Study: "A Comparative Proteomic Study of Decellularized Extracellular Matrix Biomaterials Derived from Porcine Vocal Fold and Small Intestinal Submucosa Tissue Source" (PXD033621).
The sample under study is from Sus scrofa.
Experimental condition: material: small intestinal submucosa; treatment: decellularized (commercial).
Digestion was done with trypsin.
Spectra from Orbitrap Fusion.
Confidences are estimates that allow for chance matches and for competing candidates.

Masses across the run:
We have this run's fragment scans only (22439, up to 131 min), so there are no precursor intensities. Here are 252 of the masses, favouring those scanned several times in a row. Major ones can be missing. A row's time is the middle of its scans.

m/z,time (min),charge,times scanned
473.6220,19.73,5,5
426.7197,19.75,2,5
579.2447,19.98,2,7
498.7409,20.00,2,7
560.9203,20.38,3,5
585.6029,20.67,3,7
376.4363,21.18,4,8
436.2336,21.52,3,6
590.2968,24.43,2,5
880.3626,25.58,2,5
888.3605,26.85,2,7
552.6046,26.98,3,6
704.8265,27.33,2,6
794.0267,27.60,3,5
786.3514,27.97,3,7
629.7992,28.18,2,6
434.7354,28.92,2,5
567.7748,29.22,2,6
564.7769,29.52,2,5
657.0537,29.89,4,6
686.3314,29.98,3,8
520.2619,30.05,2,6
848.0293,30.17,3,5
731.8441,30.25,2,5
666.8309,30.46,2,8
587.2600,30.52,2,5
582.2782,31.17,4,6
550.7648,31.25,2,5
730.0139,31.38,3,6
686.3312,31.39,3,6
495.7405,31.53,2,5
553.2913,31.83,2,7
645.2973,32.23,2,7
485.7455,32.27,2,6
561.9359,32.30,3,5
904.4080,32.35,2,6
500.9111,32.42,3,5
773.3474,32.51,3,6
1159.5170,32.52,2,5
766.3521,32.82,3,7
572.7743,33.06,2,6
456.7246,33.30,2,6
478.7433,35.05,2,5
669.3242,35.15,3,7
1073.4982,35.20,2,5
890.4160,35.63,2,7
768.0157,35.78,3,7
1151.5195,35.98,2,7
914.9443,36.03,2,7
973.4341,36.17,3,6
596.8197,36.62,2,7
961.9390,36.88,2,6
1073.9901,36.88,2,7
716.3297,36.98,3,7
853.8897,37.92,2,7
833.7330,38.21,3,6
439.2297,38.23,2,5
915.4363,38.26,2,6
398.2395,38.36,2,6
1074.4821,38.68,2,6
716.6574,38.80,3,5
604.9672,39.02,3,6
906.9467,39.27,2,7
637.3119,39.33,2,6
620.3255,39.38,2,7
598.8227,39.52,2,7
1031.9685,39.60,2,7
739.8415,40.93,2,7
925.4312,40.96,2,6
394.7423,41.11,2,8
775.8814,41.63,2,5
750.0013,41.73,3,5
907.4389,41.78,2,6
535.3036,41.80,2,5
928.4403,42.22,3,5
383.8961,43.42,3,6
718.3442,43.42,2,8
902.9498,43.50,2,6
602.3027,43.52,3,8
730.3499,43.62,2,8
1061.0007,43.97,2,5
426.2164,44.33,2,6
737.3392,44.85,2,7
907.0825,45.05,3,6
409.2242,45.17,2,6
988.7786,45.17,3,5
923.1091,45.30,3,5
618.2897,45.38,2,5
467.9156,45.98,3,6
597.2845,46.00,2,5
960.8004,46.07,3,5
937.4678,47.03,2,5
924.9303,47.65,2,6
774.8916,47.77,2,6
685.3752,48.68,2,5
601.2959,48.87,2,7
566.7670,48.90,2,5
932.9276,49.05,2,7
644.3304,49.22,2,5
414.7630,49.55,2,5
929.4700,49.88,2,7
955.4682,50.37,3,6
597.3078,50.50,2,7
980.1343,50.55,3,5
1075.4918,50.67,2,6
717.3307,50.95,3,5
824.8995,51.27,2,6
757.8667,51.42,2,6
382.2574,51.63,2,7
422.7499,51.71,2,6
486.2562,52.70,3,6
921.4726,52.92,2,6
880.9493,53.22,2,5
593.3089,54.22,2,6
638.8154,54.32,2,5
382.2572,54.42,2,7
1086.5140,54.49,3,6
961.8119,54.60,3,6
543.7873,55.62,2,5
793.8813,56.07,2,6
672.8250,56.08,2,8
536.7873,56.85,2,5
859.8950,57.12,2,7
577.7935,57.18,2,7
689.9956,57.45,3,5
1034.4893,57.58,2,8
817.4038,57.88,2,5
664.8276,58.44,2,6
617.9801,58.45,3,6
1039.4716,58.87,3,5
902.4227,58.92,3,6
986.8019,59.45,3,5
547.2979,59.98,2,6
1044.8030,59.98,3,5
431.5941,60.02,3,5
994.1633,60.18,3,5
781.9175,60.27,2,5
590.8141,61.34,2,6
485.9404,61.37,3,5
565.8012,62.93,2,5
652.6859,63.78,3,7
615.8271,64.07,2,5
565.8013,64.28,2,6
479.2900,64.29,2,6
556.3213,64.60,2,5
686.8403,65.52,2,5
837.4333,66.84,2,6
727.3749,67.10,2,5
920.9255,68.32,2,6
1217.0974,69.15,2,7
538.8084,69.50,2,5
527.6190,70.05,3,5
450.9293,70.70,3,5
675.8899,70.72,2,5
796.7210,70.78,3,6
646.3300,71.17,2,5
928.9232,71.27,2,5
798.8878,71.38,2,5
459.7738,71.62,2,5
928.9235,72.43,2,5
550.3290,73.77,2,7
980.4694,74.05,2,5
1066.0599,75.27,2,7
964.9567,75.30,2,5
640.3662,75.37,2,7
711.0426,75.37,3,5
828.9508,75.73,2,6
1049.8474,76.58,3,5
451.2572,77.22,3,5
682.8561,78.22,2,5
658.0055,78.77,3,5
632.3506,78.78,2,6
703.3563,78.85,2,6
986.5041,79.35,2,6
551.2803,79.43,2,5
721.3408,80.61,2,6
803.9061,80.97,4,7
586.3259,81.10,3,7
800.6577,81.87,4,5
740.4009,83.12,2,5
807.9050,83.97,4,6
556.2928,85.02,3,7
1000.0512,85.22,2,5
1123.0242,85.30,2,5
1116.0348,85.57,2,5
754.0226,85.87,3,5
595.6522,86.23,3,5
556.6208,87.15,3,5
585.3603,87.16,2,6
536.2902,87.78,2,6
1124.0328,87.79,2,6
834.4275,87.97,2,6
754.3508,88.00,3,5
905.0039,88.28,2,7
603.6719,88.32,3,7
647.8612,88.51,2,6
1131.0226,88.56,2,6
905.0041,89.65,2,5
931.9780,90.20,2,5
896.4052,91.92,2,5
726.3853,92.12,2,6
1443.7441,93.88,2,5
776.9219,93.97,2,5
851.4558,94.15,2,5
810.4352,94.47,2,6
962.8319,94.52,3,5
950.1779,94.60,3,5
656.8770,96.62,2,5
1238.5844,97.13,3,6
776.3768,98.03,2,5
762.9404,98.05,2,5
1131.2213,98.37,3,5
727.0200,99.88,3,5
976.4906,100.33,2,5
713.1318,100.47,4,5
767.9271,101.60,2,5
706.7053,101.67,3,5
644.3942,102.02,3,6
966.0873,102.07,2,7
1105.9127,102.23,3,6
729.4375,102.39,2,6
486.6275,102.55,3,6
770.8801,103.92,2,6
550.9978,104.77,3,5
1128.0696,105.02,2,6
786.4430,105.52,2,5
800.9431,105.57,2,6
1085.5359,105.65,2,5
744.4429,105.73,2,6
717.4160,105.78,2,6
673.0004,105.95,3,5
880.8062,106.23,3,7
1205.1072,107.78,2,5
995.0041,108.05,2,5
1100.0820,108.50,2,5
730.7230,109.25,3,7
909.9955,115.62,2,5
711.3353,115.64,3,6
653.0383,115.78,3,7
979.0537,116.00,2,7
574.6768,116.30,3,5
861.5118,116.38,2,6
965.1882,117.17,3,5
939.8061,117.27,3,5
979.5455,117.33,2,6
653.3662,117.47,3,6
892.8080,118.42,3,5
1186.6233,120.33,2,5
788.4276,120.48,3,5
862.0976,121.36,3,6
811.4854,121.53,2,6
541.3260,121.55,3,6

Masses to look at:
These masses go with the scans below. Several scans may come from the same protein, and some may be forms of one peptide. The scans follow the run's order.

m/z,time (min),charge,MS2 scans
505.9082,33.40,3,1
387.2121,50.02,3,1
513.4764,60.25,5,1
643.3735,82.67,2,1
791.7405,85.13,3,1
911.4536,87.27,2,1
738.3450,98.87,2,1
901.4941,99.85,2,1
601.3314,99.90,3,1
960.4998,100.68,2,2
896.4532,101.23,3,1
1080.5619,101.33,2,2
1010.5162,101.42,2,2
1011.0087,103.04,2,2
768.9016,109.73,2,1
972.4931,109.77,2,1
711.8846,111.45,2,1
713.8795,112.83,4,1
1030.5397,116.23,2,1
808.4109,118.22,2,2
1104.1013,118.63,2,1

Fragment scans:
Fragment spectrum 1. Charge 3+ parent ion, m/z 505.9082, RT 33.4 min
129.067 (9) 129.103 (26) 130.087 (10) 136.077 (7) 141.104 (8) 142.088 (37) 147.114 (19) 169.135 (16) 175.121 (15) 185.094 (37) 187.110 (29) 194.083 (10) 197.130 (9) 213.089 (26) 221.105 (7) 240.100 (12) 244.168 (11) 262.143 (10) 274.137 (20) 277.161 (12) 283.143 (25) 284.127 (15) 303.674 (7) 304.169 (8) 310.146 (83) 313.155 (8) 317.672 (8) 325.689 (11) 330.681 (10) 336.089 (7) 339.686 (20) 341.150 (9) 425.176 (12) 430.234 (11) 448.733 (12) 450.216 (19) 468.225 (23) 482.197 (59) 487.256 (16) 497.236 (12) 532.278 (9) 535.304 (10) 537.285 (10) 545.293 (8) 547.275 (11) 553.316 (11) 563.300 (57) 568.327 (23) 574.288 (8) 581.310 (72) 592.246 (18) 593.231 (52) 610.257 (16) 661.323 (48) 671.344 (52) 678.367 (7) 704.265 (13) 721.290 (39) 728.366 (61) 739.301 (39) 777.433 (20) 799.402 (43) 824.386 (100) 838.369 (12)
Top hit: AGTHTLPVEQGDM[+31.9898]K - strong, 90%
Fragment annotation:
310.146 → y2
581.310 → b6
482.197 → y4
563.300 → b6-H2O
593.231 → y5-NH3
721.290 → y6-H2O
739.301 → y6
129.103 → y1-H2O
213.089 → y3 2+
468.225 → b5
339.686 → b7 2+
777.433 → b8
147.114 → y1
450.216 → b5-H2O
592.246 → y5-H2O
169.135 → int PV-CO
610.257 → y5
425.176 → y3
838.369 → y7
553.316 → a6
330.681 → b7-H2O 2+
130.087 → y1-NH3
129.067 → b2
197.130 → int PV
336.089 → int GDM[+31.9898]
678.367 → b7

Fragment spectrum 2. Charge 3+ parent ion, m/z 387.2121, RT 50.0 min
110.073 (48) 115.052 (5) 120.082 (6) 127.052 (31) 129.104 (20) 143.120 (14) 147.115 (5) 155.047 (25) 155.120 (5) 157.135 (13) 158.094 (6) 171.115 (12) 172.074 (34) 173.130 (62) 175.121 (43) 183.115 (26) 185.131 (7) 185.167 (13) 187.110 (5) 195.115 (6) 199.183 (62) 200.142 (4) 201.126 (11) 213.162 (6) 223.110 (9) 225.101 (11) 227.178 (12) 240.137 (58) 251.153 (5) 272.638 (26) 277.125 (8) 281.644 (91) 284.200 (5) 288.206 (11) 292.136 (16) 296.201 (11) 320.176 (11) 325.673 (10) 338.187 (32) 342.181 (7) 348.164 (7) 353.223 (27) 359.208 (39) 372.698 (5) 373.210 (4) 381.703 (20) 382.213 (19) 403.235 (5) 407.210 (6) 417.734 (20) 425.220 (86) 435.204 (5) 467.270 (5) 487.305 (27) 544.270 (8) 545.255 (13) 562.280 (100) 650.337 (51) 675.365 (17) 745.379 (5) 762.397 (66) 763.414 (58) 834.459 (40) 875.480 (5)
Top hit: GNLISIHSYR - very strong, 99%
Fragment annotation:
562.280 → y4
281.644 → y4 2+
425.220 → y3
762.397 → y6
173.130 → int IS-CO
199.183 → int LI-CO
110.073 → H immonium
175.121 → y1
359.208 → b7-H2O 2+
172.074 → b2
338.187 → y2
183.115 → int IS-H2O
272.638 → y4-H2O 2+
155.047 → b2-NH3
381.703 → y6 2+
675.365 → y5
545.255 → y4-NH3
227.178 → int LI
225.101 → int HS
320.176 → y2-H2O
201.126 → int IS
544.270 → y4-H2O
158.094 → y1-NH3
407.210 → y3-H2O
372.698 → y6-H2O 2+
467.270 → b5-H2O
251.153 → int IH
875.480 → y7

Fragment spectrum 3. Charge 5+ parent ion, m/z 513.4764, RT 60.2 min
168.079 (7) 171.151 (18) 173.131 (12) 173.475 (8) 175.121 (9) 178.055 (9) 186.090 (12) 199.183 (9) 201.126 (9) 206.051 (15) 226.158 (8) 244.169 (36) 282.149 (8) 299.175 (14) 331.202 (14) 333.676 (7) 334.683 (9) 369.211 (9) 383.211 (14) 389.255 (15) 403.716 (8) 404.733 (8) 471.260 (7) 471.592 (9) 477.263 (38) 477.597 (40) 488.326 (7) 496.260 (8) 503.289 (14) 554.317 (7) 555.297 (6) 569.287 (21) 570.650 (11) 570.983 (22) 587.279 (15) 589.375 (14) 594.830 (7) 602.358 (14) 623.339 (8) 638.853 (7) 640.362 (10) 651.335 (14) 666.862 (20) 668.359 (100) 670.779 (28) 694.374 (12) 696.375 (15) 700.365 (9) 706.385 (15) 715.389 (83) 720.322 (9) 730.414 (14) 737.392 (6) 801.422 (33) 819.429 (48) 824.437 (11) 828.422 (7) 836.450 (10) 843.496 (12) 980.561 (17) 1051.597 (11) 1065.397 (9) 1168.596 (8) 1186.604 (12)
Top hit: VGLHFNPAQGLPGSHAHLQVTASPK - very strong, 99%
Fragment annotation:
668.359 → b6
715.389 → y14 2+
819.429 → b8-NH3
477.597 → y14 3+ isotope
477.263 → y14 3+
244.169 → y2
666.862 → y13 2+
980.561 → y9
587.279 → int PGSHAH
706.385 → y14-H2O 2+
730.414 → y7
383.211 → b7 2+
503.289 → y5
602.358 → y6
331.202 → y3
651.335 → b6-NH3
299.175 → int QGL
186.090 → int QG
843.496 → y8
173.131 → int VT-CO
1051.597 → y10
836.450 → b8
640.362 → a6
334.683 → b6 2+
201.126 → int VT
226.158 → y2-H2O
554.317 → b5
594.830 → y11 2+

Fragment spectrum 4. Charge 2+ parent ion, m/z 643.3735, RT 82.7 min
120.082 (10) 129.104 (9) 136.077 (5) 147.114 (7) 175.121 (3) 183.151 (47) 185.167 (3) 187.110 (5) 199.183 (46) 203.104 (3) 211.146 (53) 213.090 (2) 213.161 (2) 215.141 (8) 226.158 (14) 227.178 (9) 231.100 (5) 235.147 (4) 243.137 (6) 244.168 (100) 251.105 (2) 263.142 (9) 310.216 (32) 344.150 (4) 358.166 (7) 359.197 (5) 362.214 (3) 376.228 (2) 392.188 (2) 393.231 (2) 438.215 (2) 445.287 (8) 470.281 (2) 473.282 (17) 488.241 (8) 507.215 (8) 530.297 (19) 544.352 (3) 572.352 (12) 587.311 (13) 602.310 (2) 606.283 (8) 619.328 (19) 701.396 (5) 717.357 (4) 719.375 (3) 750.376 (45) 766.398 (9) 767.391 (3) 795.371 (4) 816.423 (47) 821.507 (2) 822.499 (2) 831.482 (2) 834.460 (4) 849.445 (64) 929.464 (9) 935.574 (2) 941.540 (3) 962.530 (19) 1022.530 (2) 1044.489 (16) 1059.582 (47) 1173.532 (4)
Top hit: LIPLVYVEDPK - very strong, 99%
Fragment annotation:
244.168 → y2
849.445 → y7
211.146 → int IP
183.151 → int IP-CO
1059.582 → y9
199.183 → a2
750.376 → y6
310.216 → int PLV
962.530 → y8
530.297 → y9 2+
473.282 → int PLVY
226.158 → y2-H2O
587.311 → y5
572.352 → int PLVYV
227.178 → b2
263.142 → int VY
129.104 → y1-H2O
507.215 → int YVED
488.241 → y4
147.114 → y1
136.077 → Y immonium
701.396 → int PLVYVE
359.197 → y3
235.147 → int VY-CO
344.150 → int VED
362.214 → int VYV
185.167 → int LV-CO
392.188 → int YVE
213.161 → int LV
376.228 → int LVY
213.090 → int DP

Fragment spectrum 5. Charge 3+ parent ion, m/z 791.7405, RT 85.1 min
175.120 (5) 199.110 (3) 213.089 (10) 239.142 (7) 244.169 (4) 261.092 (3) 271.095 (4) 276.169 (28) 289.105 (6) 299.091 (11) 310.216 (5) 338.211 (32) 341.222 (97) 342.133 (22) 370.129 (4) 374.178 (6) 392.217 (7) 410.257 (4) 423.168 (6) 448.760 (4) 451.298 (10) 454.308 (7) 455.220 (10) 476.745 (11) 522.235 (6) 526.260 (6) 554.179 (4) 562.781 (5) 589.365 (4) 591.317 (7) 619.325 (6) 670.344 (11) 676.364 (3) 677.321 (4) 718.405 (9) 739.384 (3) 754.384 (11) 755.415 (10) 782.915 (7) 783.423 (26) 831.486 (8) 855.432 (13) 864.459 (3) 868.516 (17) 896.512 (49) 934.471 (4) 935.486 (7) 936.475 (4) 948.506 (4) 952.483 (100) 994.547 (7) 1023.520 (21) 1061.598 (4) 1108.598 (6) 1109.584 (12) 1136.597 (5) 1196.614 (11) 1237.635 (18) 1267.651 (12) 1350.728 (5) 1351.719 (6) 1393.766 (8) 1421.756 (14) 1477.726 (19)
Top hit: GRPVPM[+31.9898]LIPDELAPTYSLDTR - strong, 90%
Fragment annotation:
952.483 → y8
896.512 → b8
276.169 → y2
783.423 → b7
342.133 → int PDE
1023.520 → y9
1477.726 → y13
1237.635 → b11
868.516 → a8
1421.756 → b13
855.432 → y7
476.745 → y8 2+
754.384 → y6
670.344 → b6
455.220 → int IPDE
213.089 → int PD
1393.766 → a13
392.217 → b7 2+
935.486 → b17 2+
591.317 → y5
619.325 → b11 2+
374.178 → y3-NH3
1108.598 → b10
526.260 → int PDELA
1350.728 → b12
175.120 → y1
1136.597 → y10
934.471 → y8-H2O
448.760 → b8 2+
677.321 → int PTYSLD
410.257 → b4
261.092 → int PM[+31.9898]
199.110 → int PT
739.384 → y13 2+

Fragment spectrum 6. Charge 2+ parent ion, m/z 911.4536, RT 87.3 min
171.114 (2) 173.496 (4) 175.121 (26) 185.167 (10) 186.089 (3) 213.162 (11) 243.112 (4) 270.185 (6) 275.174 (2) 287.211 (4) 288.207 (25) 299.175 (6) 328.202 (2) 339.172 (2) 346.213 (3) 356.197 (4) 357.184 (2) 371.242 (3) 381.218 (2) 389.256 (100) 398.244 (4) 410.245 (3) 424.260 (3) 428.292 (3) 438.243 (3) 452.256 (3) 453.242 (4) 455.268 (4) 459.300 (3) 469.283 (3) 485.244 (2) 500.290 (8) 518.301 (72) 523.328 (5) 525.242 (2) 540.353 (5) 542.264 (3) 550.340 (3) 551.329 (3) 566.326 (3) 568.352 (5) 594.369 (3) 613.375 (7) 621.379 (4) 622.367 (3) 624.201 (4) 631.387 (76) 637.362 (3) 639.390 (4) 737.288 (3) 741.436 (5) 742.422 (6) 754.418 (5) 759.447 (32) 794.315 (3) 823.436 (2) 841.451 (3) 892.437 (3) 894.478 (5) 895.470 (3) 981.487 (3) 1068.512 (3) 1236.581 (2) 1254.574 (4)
Top hit: VLGQGLADSAC[+47.9847]QLETLR - strong, 90%
Fragment annotation:
389.256 → y3
631.387 → y5
518.301 → y4
759.447 → y6
175.121 → y1
288.207 → y2
213.162 → b2
185.167 → a2
500.290 → y4-H2O
613.375 → y5-H2O
299.175 → int LGQ
742.422 → y6-NH3
270.185 → b3
894.478 → b10-H2O
540.353 → a6
741.436 → y6-H2O
754.418 → b8
568.352 → b6
1254.574 → y11
398.244 → b4
243.112 → int GQG
621.379 → b7-H2O
455.268 → b5
639.390 → b7
356.197 → int LGQG
551.329 → b6-NH3
981.487 → y8
622.367 → b7-NH3
550.340 → b6-H2O
892.437 → y7-H2O
895.470 → b10-NH3
841.451 → b9
438.243 → b5-NH3
371.242 → y3-H2O
186.089 → int GQ
1068.512 → y9
171.114 → int LG
1236.581 → y11-H2O
357.184 → int GLAD
381.218 → b4-NH3
823.436 → b9-H2O

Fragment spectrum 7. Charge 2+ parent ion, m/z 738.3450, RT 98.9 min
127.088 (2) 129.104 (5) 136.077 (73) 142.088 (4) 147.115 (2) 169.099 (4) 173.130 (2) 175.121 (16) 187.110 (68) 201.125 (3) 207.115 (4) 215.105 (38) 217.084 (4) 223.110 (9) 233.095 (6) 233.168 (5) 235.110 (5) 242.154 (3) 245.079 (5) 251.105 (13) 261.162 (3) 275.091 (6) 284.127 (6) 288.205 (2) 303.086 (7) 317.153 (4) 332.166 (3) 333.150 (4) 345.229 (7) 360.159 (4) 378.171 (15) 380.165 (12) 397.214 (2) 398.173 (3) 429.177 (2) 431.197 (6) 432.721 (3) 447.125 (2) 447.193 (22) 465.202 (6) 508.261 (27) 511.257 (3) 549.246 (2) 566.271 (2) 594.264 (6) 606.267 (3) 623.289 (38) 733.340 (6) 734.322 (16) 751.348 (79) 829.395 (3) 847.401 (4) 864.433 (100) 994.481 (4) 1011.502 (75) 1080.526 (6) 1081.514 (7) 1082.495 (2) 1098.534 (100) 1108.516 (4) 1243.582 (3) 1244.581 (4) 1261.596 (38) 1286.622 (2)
Top hit: DVYSFLQDM[+31.9898]GLR - strong, 90%
Fragment annotation:
864.433 → y7
1098.534 → y9
751.348 → y6
1011.502 → y8
136.077 → Y immonium
187.110 → a2
623.289 → y5
215.105 → b2
1261.596 → y10
508.261 → y4
447.193 → b4-H2O
175.121 → y1
734.322 → y6-NH3
378.171 → b3
251.105 → int YS
380.165 → int YSF-H2O
223.110 → int YS-CO
1081.514 → y9-NH3
345.229 → y3
233.095 → int YS-H2O
465.202 → b4
594.264 → b5-H2O
733.340 → y6-H2O
1080.526 → y9-H2O
233.168 → int FL-CO
235.110 → int SF
207.115 → int SF-CO
360.159 → b3-H2O
994.481 → y8-NH3
1244.581 → y10-NH3
847.401 → y7-NH3
398.173 → int YSF
511.257 → int YSFL
432.721 → y7 2+
606.267 → y5-NH3
261.162 → int FL
1243.582 → y10-H2O
242.154 → int LQ
288.205 → y2

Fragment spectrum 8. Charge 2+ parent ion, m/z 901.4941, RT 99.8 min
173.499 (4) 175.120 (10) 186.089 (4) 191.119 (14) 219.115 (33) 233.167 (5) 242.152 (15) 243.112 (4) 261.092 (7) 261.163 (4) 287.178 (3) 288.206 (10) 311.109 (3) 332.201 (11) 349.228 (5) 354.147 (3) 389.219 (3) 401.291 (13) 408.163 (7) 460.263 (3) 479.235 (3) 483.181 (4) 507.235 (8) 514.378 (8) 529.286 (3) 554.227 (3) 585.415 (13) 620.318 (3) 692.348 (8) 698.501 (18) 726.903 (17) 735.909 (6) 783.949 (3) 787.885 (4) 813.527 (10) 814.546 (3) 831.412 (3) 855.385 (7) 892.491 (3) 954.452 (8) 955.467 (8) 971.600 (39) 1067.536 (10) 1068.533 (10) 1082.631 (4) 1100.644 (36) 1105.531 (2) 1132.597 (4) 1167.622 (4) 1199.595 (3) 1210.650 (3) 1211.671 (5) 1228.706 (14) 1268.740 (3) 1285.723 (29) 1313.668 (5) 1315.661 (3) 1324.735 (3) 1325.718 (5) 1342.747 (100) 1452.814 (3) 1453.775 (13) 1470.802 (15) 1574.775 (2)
Top hit: AFLQGGQEASDIALLLR - very strong, 99%
Fragment annotation:
1342.747 → y13
971.600 → y9
1100.644 → y10
219.115 → b2
1285.723 → y12
698.501 → y6
726.903 → y14-H2O 2+
1470.802 → y14
242.152 → int LQ
1228.706 → y11
191.119 → a2
1453.775 → y14-NH3
585.415 → y5
401.291 → y3
332.201 → b3
175.120 → y1
288.206 → y2
813.527 → y7
514.378 → y4
735.909 → y14 2+
1325.718 → y13-NH3
1211.671 → y11-NH3
233.167 → int FL-CO
1082.631 → y10-H2O
243.112 → int QGG
186.089 → int QG
261.163 → int FL
1199.595 → b12-H2O
1324.735 → y13-H2O
831.412 → b8
460.263 → b4
1452.814 → y14-H2O
892.491 → p-H2O 2+

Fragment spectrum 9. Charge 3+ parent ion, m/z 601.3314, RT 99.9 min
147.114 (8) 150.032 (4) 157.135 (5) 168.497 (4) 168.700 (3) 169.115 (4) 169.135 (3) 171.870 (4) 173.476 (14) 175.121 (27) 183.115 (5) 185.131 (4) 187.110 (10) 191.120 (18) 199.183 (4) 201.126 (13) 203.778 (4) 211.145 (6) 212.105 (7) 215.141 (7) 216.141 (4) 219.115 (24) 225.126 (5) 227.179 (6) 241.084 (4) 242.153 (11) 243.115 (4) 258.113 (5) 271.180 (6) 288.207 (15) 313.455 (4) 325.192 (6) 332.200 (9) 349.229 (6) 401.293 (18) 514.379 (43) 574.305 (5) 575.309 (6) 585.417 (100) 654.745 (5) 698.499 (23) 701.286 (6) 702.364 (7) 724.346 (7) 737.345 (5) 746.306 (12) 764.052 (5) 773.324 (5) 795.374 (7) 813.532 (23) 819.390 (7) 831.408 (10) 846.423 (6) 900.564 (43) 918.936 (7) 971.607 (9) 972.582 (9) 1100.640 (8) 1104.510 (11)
Same neutral mass as scan 8, in a different charge state and at about the same time. Shared peaks include scan 8's y2, y3, y4, y5, y6, y7, y9 and y10.
Top hit: AFLQGGQEASDIALLLR - very strong, 99%
Fragment annotation:
585.417 → y5
514.379 → y4
900.564 → y8
175.121 → y1
219.115 → b2
698.499 → y6
813.532 → y7
401.293 → y3
191.120 → a2
288.207 → y2
242.153 → int LQ
1104.510 → b11
831.408 → b8
971.607 → y9
332.200 → b3
1100.640 → y10
702.364 → b7
271.180 → y2-NH3
227.179 → int LL
574.305 → b6
157.135 → int IA-CO
258.113 → int QE
199.183 → int LL-CO
185.131 → int IA

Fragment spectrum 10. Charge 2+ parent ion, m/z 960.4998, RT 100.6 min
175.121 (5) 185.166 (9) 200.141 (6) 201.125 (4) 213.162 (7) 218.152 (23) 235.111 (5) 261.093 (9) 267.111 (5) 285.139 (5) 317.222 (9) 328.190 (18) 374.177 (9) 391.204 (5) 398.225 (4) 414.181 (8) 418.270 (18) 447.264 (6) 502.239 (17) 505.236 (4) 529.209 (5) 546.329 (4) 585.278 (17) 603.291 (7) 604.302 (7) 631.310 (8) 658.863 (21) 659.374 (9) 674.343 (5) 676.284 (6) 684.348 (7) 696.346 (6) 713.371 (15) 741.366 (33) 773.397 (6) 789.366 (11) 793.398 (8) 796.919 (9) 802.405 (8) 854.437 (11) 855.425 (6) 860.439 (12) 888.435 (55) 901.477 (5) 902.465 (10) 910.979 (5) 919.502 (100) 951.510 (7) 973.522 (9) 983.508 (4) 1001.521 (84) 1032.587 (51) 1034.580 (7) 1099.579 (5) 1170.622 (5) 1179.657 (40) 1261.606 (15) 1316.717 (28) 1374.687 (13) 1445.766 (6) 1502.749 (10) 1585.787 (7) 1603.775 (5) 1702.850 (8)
Top hit: VLDFEHFLPM[+31.9898]LQTVAK - strong, 85%
Fragment annotation:
919.502 → y8
1001.521 → b8
888.435 → b7
1032.587 → y9
1179.657 → y10
741.366 → b6
1316.717 → y11
218.152 → y2
658.863 → y11 2+
328.190 → b3
418.270 → y4
502.239 → int PM[+31.9898]LQ
713.371 → a6
1261.606 → b10
1374.687 → b11
860.439 → a7
854.437 → y14 2+
1502.749 → b12
796.919 → y13 2+
317.222 → y3
374.177 → int LPM[+31.9898]
185.166 → a2
261.093 → int PM[+31.9898]
973.522 → a8
414.181 → int FEH
631.310 → b10 2+
802.405 → b13 2+
793.398 → b13-H2O 2+
1585.787 → b13-H2O
951.510 → p-H2O 2+
604.302 → b5
213.162 → b2
603.291 → int PM[+31.9898]LQT
1445.766 → y12
200.141 → y2-H2O
267.111 → int EH
910.979 → y15 2+
529.209 → int DFEH
285.139 → int HF
983.508 → b8-H2O
398.225 → int HFL
505.236 → int LDFE
201.125 → y2-NH3
546.329 → y5

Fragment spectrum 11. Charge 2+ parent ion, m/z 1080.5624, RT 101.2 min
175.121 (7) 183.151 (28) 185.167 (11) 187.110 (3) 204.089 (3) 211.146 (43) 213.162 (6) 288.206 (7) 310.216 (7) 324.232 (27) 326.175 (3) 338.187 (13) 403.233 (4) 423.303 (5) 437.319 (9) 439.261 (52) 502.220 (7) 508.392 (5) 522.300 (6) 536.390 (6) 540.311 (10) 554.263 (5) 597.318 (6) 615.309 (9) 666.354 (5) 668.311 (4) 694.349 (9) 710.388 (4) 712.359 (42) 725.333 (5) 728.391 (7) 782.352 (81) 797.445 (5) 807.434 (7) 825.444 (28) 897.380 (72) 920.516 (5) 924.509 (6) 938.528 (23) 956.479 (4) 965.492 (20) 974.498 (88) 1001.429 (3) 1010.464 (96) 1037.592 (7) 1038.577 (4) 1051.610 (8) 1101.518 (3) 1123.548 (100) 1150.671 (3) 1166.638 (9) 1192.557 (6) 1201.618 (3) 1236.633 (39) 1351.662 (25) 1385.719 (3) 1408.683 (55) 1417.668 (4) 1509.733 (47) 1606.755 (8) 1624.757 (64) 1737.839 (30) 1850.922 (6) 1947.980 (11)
Top hit: LVPLLDTGDIIIDGGNSEYR - very strong, 99%
Fragment annotation:
1123.548 → y10
1010.464 → y9
974.498 → y18 2+
782.352 → y7
897.380 → y8
1624.757 → y15
1408.683 → y13
439.261 → int PLLD
1509.733 → y14
211.146 → int PL
1236.633 → y11
1737.839 → y16
183.151 → int PL-CO
324.232 → int PLL
1351.662 → y12
965.492 → y18-H2O 2+
338.187 → y2
185.167 → a2
1947.980 → y18
540.311 → int PLLDT
1606.755 → y15-H2O
175.121 → y1
310.216 → b3
1037.592 → b10
213.162 → b2
536.390 → b5
1850.922 → y17
924.509 → b9
423.303 → b4
725.333 → y6
554.263 → y4
508.392 → a5
668.311 → y5
1150.671 → b11

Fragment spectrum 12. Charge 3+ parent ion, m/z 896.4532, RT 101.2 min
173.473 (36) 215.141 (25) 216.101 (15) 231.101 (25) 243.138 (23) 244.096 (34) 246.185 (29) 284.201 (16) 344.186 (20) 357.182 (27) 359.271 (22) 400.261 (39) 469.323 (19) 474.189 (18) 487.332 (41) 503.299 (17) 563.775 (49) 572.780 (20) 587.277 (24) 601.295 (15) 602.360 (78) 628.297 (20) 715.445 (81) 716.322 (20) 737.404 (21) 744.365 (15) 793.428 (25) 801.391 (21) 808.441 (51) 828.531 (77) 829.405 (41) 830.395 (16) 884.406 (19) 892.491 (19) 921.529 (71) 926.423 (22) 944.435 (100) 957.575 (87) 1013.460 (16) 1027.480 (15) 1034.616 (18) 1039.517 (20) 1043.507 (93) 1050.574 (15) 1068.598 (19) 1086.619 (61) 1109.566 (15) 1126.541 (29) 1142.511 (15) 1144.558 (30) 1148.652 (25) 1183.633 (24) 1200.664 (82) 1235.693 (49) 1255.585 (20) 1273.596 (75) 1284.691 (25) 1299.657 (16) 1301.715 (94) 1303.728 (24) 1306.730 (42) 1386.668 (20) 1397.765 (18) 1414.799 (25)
Top hit: LEDKDDLDVTELTNEELLDQLVK - very strong, 99%
Fragment annotation:
944.435 → b8
1301.715 → y11
1043.507 → b9
957.575 → y8
1200.664 → y10
715.445 → y6
602.360 → y5
828.531 → y7
1273.596 → b11
1086.619 → y9
563.775 → b10-H2O 2+
829.405 → b7
487.332 → y4
244.096 → int NE
1144.558 → b10
246.185 → y2
1126.541 → b10-H2O
357.182 → int LDQ
1284.691 → y11-NH3
231.101 → int TE
1414.799 → y12
215.141 → a2
1183.633 → y10-NH3
243.138 → b2
359.271 → y3
926.423 → b8-H2O
801.391 → b14 2+
1255.585 → b11-H2O
716.322 → b6
628.297 → b11-H2O 2+
572.780 → b10 2+
344.186 → int TEL
469.323 → y4-H2O
474.189 → int DKDD
1397.765 → y12-NH3
744.365 → b13 2+
601.295 → b5
216.101 → int TN

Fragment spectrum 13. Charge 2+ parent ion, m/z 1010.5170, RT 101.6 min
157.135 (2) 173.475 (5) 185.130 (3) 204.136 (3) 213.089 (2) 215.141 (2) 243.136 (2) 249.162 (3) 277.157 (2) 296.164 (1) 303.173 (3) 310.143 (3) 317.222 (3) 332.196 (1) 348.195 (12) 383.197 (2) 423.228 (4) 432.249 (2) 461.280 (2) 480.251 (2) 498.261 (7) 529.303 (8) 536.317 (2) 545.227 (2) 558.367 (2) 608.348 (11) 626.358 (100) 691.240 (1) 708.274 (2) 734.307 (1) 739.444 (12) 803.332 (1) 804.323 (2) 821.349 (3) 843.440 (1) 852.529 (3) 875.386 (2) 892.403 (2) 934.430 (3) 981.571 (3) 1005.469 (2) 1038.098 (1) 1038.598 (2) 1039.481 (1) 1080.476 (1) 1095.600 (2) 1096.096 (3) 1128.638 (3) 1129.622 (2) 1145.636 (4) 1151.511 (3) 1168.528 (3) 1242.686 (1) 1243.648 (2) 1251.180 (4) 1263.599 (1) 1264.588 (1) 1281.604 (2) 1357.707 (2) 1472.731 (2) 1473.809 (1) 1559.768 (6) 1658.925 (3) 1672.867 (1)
Top hit: ALYLSDNDFEILPPDIGK - very strong, 99%
Fragment annotation:
626.358 → y6
739.444 → y7
348.195 → b3
608.348 → y6-H2O
529.303 → y5
1559.768 → y14
423.228 → int LPPD
204.136 → y2
317.222 → y3
310.143 → int PPD
185.130 → b2
1168.528 → b10
249.162 → int LY-CO
981.571 → y9
1128.638 → y10
852.529 → y8
1151.511 → b10-NH3
1281.604 → b11
243.136 → int EI
892.403 → b8
277.157 → int LY
1357.707 → y12
157.135 → a2
215.141 → int EI-CO
432.249 → y4
1472.731 → y13
875.386 → b8-NH3
383.197 → int PDIG
213.089 → int PD
461.280 → b4
480.251 → int PPDIG
1672.867 → y15
1039.481 → b9
1264.588 → b11-NH3
1263.599 → b11-H2O

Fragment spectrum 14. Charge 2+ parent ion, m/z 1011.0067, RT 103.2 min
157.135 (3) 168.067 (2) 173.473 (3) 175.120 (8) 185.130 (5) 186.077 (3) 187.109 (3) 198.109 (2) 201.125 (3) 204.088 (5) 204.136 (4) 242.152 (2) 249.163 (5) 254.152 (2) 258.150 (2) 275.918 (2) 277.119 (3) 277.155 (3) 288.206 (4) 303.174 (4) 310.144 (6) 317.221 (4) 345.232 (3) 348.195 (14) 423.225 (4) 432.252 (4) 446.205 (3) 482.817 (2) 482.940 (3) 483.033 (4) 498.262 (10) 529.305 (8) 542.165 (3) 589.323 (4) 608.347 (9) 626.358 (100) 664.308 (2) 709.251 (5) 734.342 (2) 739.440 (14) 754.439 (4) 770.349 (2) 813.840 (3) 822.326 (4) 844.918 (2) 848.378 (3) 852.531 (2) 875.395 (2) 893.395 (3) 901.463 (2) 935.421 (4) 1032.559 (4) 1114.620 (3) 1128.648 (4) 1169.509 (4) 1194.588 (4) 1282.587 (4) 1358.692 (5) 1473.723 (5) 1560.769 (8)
Compared with scan 13, the neutral mass is about 0.98 Da heavier. The peaks in common include scan 13's y2, y3, y4, y5, y6, y7, y8 and y10. Moved by the same mass: that scan's b8 to 893.395, b10 to 1169.509, b11 to 1282.587, y12 to 1358.692, y13 to 1473.723.
Top hit: ALYLSDN[+0.9840]DFEILPPDIGK - strong, 95%
Fragment annotation:
626.358 → y6
348.195 → b3
739.440 → y7
608.347 → y6-H2O
1560.769 → y14
529.305 → y5
310.144 → int PPD
249.163 → int LY-CO
1473.723 → y13
185.130 → b2
1358.692 → y12
1282.587 → b11
1169.509 → b10
317.221 → y3
1128.648 → y10
204.136 → y2
432.252 → y4
423.225 → int LPPD
893.395 → b8
277.155 → int LY
201.125 → int LS
157.135 → a2
187.109 → y2-NH3
277.119 → int FE
875.395 → b8-H2O
852.531 → y8

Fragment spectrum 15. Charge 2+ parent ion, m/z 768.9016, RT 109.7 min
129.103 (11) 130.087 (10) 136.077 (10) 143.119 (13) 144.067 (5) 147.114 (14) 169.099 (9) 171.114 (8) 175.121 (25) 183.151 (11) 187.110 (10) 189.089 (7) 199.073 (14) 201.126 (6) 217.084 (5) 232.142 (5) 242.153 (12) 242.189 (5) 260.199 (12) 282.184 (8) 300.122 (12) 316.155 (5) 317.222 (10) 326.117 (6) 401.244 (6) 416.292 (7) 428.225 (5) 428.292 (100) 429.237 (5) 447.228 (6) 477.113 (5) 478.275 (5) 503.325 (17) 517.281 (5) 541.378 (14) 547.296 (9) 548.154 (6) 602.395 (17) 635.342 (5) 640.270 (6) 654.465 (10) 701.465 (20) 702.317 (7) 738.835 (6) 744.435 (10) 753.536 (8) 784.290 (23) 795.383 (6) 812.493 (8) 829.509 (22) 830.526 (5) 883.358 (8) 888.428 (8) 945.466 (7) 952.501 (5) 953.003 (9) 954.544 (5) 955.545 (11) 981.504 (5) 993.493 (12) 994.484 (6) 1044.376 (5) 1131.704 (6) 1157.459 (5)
Top hit: FGLEGC[+47.9847]EVLIPALK - strong, 85%
Fragment annotation:
428.292 → y4
784.290 → b7
541.378 → y5
147.114 → y1
260.199 → y2
129.103 → y1-H2O
130.087 → y1-NH3
654.465 → y6
883.358 → b8
282.184 → int IPA
753.536 → y7
447.228 → b4
242.189 → y2-H2O
517.281 → y9 2+

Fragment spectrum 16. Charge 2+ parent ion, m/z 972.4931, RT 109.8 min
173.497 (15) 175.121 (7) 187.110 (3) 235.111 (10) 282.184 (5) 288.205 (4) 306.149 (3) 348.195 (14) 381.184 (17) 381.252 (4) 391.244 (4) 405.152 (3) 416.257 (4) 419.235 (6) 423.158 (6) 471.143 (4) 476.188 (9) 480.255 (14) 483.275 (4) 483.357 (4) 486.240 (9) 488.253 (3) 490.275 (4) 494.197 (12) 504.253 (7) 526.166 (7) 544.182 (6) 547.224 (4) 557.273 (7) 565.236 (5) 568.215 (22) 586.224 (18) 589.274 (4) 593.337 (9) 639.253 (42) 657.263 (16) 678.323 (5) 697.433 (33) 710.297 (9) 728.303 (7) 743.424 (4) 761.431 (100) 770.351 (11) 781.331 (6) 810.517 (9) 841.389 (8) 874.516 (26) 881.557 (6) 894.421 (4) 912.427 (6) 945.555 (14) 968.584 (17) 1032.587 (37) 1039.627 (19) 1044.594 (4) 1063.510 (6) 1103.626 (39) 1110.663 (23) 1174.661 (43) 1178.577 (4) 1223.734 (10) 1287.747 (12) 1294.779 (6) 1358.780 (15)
Top hit: YAIC[+47.9847]SALAASALPALVM[+15.9949]SK - strong, 90%
Fragment annotation:
761.431 → y7
1174.661 → y12
639.253 → b6-H2O
1103.626 → y11
1032.587 → y10
697.433 → y7-CH4SO
874.516 → y8
1110.663 → y12-CH4SO
568.215 → b5-H2O
1039.627 → y11-CH4SO
586.224 → b5
381.184 → y3
968.584 → y10-CH4SO
657.263 → b6
1358.780 → y14
945.555 → y9
348.195 → b3
480.255 → y4
1287.747 → y13
770.351 → b7
235.111 → b2
810.517 → y8-CH4SO
593.337 → y5
841.389 → b8
423.158 → int AIC[+47.9847]S
881.557 → y9-CH4SO
912.427 → b9
1294.779 → y14-CH4SO
282.184 → int ALP
416.257 → y4-CH4SO
743.424 → y7-H2O
381.252 → int PALV
894.421 → b9-H2O

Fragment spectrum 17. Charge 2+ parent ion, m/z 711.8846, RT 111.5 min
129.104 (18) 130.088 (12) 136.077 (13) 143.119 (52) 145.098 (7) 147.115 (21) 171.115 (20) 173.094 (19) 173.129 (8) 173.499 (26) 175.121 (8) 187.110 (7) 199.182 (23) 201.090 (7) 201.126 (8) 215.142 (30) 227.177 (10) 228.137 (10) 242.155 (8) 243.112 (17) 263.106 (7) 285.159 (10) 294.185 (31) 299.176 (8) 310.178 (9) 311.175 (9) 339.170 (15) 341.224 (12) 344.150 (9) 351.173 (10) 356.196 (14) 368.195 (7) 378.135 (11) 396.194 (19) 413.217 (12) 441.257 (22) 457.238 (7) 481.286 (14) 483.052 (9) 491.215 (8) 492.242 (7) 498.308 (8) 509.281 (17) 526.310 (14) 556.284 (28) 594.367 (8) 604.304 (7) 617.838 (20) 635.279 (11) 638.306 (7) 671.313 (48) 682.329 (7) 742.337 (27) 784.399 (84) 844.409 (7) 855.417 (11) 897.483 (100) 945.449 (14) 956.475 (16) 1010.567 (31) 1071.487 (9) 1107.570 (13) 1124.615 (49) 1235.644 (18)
Top hit: GLQNLLLDDFFK - very strong, 99%
Fragment annotation:
897.483 → y7
784.399 → y6
143.119 → a2
1124.615 → y9
671.313 → y5
1010.567 → y8
294.185 → y2
556.284 → y4
199.182 → int LL-CO
441.257 → y3
147.115 → y1
171.115 → b2
617.838 → y10-H2O 2+
396.194 → b4-NH3
1235.644 → y10-NH3
129.104 → y1-H2O
243.112 → int QN
509.281 → b5-NH3
526.310 → b5
356.196 → int LQN
413.217 → b4
341.224 → int NLL
130.088 → y1-NH3
378.135 → int DDF
228.137 → int NL
227.177 → int LL
344.150 → int LDD
498.308 → a5
299.176 → b3
242.155 → int LQ
263.106 → int DF
457.238 → int LLDD

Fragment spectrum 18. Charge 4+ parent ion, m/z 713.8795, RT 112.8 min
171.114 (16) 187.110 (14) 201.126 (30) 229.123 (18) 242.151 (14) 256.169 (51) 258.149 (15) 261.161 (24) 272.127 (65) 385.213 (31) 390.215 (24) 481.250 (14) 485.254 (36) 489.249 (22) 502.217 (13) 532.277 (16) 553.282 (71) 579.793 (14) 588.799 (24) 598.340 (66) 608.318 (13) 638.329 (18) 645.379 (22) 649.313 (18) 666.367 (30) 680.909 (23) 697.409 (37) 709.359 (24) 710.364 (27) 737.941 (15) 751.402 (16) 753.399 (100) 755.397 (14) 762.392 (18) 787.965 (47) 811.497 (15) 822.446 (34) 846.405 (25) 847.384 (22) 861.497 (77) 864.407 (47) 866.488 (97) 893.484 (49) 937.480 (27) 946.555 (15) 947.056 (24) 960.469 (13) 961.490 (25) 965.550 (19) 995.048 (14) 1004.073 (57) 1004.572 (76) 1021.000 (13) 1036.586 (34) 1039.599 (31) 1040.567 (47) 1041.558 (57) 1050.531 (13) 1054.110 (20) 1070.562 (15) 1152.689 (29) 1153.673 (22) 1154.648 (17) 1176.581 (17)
Top hit: GISNM[+15.9949]LDVN[+0.9840]GLFTLAHITQLVLSHNK - strong, 90%
Fragment annotation:
861.497 → y15 2+
1004.572 → y18 2+ isotope
598.340 → y5
272.127 → int VN[+0.9840]G
1004.073 → y18 2+
787.965 → y14 2+
697.409 → y6
485.254 → y4
385.213 → int VN[+0.9840]GL
1039.599 → y9
1152.689 → y10
846.405 → b8
261.161 → y2
947.056 → y17 2+ isotope
645.379 → y11 2+
171.114 → b2
946.555 → y17 2+
258.149 → b3

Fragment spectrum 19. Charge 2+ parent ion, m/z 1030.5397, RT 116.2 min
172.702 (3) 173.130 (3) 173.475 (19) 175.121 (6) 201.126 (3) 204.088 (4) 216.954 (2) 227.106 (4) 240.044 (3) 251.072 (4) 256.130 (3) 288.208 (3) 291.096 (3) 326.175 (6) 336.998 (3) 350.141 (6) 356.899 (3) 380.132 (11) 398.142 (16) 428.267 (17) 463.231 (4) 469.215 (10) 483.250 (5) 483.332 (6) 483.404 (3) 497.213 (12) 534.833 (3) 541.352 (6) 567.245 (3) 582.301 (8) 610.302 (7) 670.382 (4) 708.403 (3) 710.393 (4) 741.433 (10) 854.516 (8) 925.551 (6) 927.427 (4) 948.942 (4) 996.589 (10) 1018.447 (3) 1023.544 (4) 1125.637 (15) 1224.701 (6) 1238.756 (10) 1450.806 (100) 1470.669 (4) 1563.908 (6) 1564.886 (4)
Top hit: FSM[+31.9898]VLPEVEAALAEIPGVR - strong, 85%
Fragment annotation:
1450.806 → y14
428.267 → y4
398.142 → b3
1125.637 → y11
497.213 → b4
380.132 → b3-H2O
741.433 → y7
469.215 → a4
996.589 → y10
854.516 → y8
582.301 → a5
610.302 → b5
175.121 → y1
541.352 → y5
326.175 → int PEV
350.141 → int SM[+31.9898]V
1224.701 → y12
925.551 → y9
1563.908 → y15
251.072 → int SM[+31.9898]
227.106 → int PE

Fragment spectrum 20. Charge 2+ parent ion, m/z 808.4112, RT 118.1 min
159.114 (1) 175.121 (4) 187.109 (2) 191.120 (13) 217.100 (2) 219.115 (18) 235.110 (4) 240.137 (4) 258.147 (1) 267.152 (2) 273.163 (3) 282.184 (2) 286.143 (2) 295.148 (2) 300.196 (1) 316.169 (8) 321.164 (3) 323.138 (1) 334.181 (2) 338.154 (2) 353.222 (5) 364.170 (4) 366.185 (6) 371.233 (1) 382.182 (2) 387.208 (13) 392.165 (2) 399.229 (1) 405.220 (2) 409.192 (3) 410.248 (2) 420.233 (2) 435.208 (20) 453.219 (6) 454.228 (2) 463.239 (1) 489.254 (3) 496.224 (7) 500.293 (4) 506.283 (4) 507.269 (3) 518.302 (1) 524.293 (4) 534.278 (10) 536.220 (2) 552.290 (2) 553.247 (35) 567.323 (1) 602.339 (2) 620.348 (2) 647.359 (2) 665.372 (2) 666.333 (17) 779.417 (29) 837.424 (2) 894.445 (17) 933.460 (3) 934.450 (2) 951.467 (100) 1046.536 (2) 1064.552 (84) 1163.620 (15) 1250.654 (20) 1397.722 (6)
Top hit: AFFSVLGDLLGSAM[+31.9898]R - strong, 90%
Fragment annotation:
951.467 → y9
1064.552 → y10
553.247 → y5
779.417 → y7
435.208 → b4-H2O
1250.654 → y12
219.115 → b2
666.333 → y6
894.445 → y8
1163.620 → y11
191.120 → a2
534.278 → b5-H2O
316.169 → int FSV-H2O
496.224 → y4
366.185 → b3
1397.722 → y13
453.219 → b4
175.121 → y1
364.170 → int FFS-H2O
240.137 → int LGS-H2O
235.110 → int FS
524.293 → a5
409.192 → y3
933.460 → y9-H2O
552.290 → b5
1046.536 → y10-H2O
536.220 → y5-NH3
338.154 → y2
217.100 → int FS-H2O
286.143 → int LGD
392.165 → y3-NH3
837.424 → b8
187.109 → int SV
267.152 → int FF-CO
334.181 → int FSV
647.359 → b6-H2O
665.372 → b6
295.148 → int FF
382.182 → int FFS
282.184 → int SVL-H2O
371.233 → int LLGS
399.229 → int LGDL
258.147 → int LGS
300.196 → int SVL
159.114 → int SV-CO

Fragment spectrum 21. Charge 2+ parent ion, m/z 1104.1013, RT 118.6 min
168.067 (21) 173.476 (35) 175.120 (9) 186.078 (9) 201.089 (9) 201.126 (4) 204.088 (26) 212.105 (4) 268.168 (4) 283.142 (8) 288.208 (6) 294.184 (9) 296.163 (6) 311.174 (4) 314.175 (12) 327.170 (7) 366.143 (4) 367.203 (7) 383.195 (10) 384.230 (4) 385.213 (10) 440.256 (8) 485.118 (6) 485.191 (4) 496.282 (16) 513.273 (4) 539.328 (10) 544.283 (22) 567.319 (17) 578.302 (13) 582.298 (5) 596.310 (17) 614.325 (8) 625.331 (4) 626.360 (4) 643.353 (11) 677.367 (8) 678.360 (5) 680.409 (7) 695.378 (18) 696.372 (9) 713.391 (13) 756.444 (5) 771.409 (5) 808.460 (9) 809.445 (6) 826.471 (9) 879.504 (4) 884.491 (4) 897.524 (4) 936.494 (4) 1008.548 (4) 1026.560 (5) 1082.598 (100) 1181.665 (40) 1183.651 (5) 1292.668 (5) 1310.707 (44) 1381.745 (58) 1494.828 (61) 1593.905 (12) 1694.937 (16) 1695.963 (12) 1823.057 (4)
Top hit: EALAQTVLAEVPTQLVSYFK - very strong, 99%
Fragment annotation:
1082.598 → y9
1494.828 → y13
1381.745 → y12
1310.707 → y11
1181.665 → y10
544.283 → y4
695.378 → b7-H2O
596.310 → b6-H2O
1694.937 → y15
713.391 → b7
314.175 → b3
1593.905 → y14
643.353 → y5
385.213 → b4
539.328 → int PTQLV
696.372 → b7-NH3
201.089 → b2
826.471 → b8
294.184 → y2
808.460 → b8-H2O
440.256 → int PTQL
614.325 → b6
327.170 → int PTQ
367.203 → b4-H2O
296.163 → b3-H2O
809.445 → b8-NH3
756.444 → y6
1026.560 → b10
897.524 → b9
884.491 → y7
201.126 → int TV
626.360 → int PTQLVS
1008.548 → b10-H2O
879.504 → b9-H2O
513.273 → b5
384.230 → int ALAQ
625.331 → y5-H2O

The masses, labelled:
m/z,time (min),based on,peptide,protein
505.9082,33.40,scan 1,AGTHTLPVEQGDM[+31.9898]K,A2M
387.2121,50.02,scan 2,GNLISIHSYR,C-type lectin domain-containing protein (A0A4X1VP71)
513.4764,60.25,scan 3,VGLHFNPAQGLPGSHAHLQVTASPK,A2M
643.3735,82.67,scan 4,LIPLVYVEDPK,A2M
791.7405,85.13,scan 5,GRPVPM[+31.9898]LIPDELAPTYSLDTR,EML2
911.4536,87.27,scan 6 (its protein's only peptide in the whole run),VLGQGLADSAC[+47.9847]QLETLR,RNH1 (rests on one peptide)
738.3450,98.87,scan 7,DVYSFLQDM[+31.9898]GLR,A2M
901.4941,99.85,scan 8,AFLQGGQEASDIALLLR,DCTN1
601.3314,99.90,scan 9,AFLQGGQEASDIALLLR,DCTN1
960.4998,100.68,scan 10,VLDFEHFLPM[+31.9898]LQTVAK,MYL6
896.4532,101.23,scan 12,LEDKDDLDVTELTNEELLDQLVK,"Lamina-associated polypeptide 2, isoforms beta/gamma (A0A4X1SNW3)"
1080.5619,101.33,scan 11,LVPLLDTGDIIIDGGNSEYR,"6-phosphogluconate dehydrogenase, decarboxylating (A0A8D0T0X3)"
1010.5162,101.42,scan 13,ALYLSDNDFEILPPDIGK,RSU1
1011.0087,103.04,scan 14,ALYLSDN[+0.9840]DFEILPPDIGK,RSU1
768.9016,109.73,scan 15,FGLEGC[+47.9847]EVLIPALK,2-oxoglutarate dehydrogenase complex component E1 (A0A480IZC4)
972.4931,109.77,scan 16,YAIC[+47.9847]SALAASALPALVM[+15.9949]SK,RPL4
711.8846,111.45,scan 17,GLQNLLLDDFFK,"6-phosphogluconate dehydrogenase, decarboxylating (A0A8D0T0X3)"
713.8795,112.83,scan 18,GISNM[+15.9949]LDVN[+0.9840]GLFTLAHITQLVLSHNK,RSU1
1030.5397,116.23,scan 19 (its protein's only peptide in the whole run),FSM[+31.9898]VLPEVEAALAEIPGVR,ISOC1 (rests on one peptide)
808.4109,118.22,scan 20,AFFSVLGDLLGSAM[+31.9898]R,A2M
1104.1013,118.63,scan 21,EALAQTVLAEVPTQLVSYFK,CPNE1

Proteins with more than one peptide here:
- Scans 1, 3, 4, 7 and 20: 5 peptides of Alpha-2-macroglobulin (A2M, A0A8D1JCS4). These scans cover residues 209-219, 556-569, 616-640, 715-726 and 999-1013 of its 1526 residues.
- Scans 11 and 17: 2 peptides of 6-phosphogluconate dehydrogenase, decarboxylating (A0A8D0T0X3). These scans cover residues 88-107 and 419-430 of its 517 residues.
- Scans 13, 14 and 18: 2 peptides of Ras suppressor protein 1 (RSU1, A0A8D0RSJ5). These scans cover residues 26-51 and 138-155 of its 281 residues.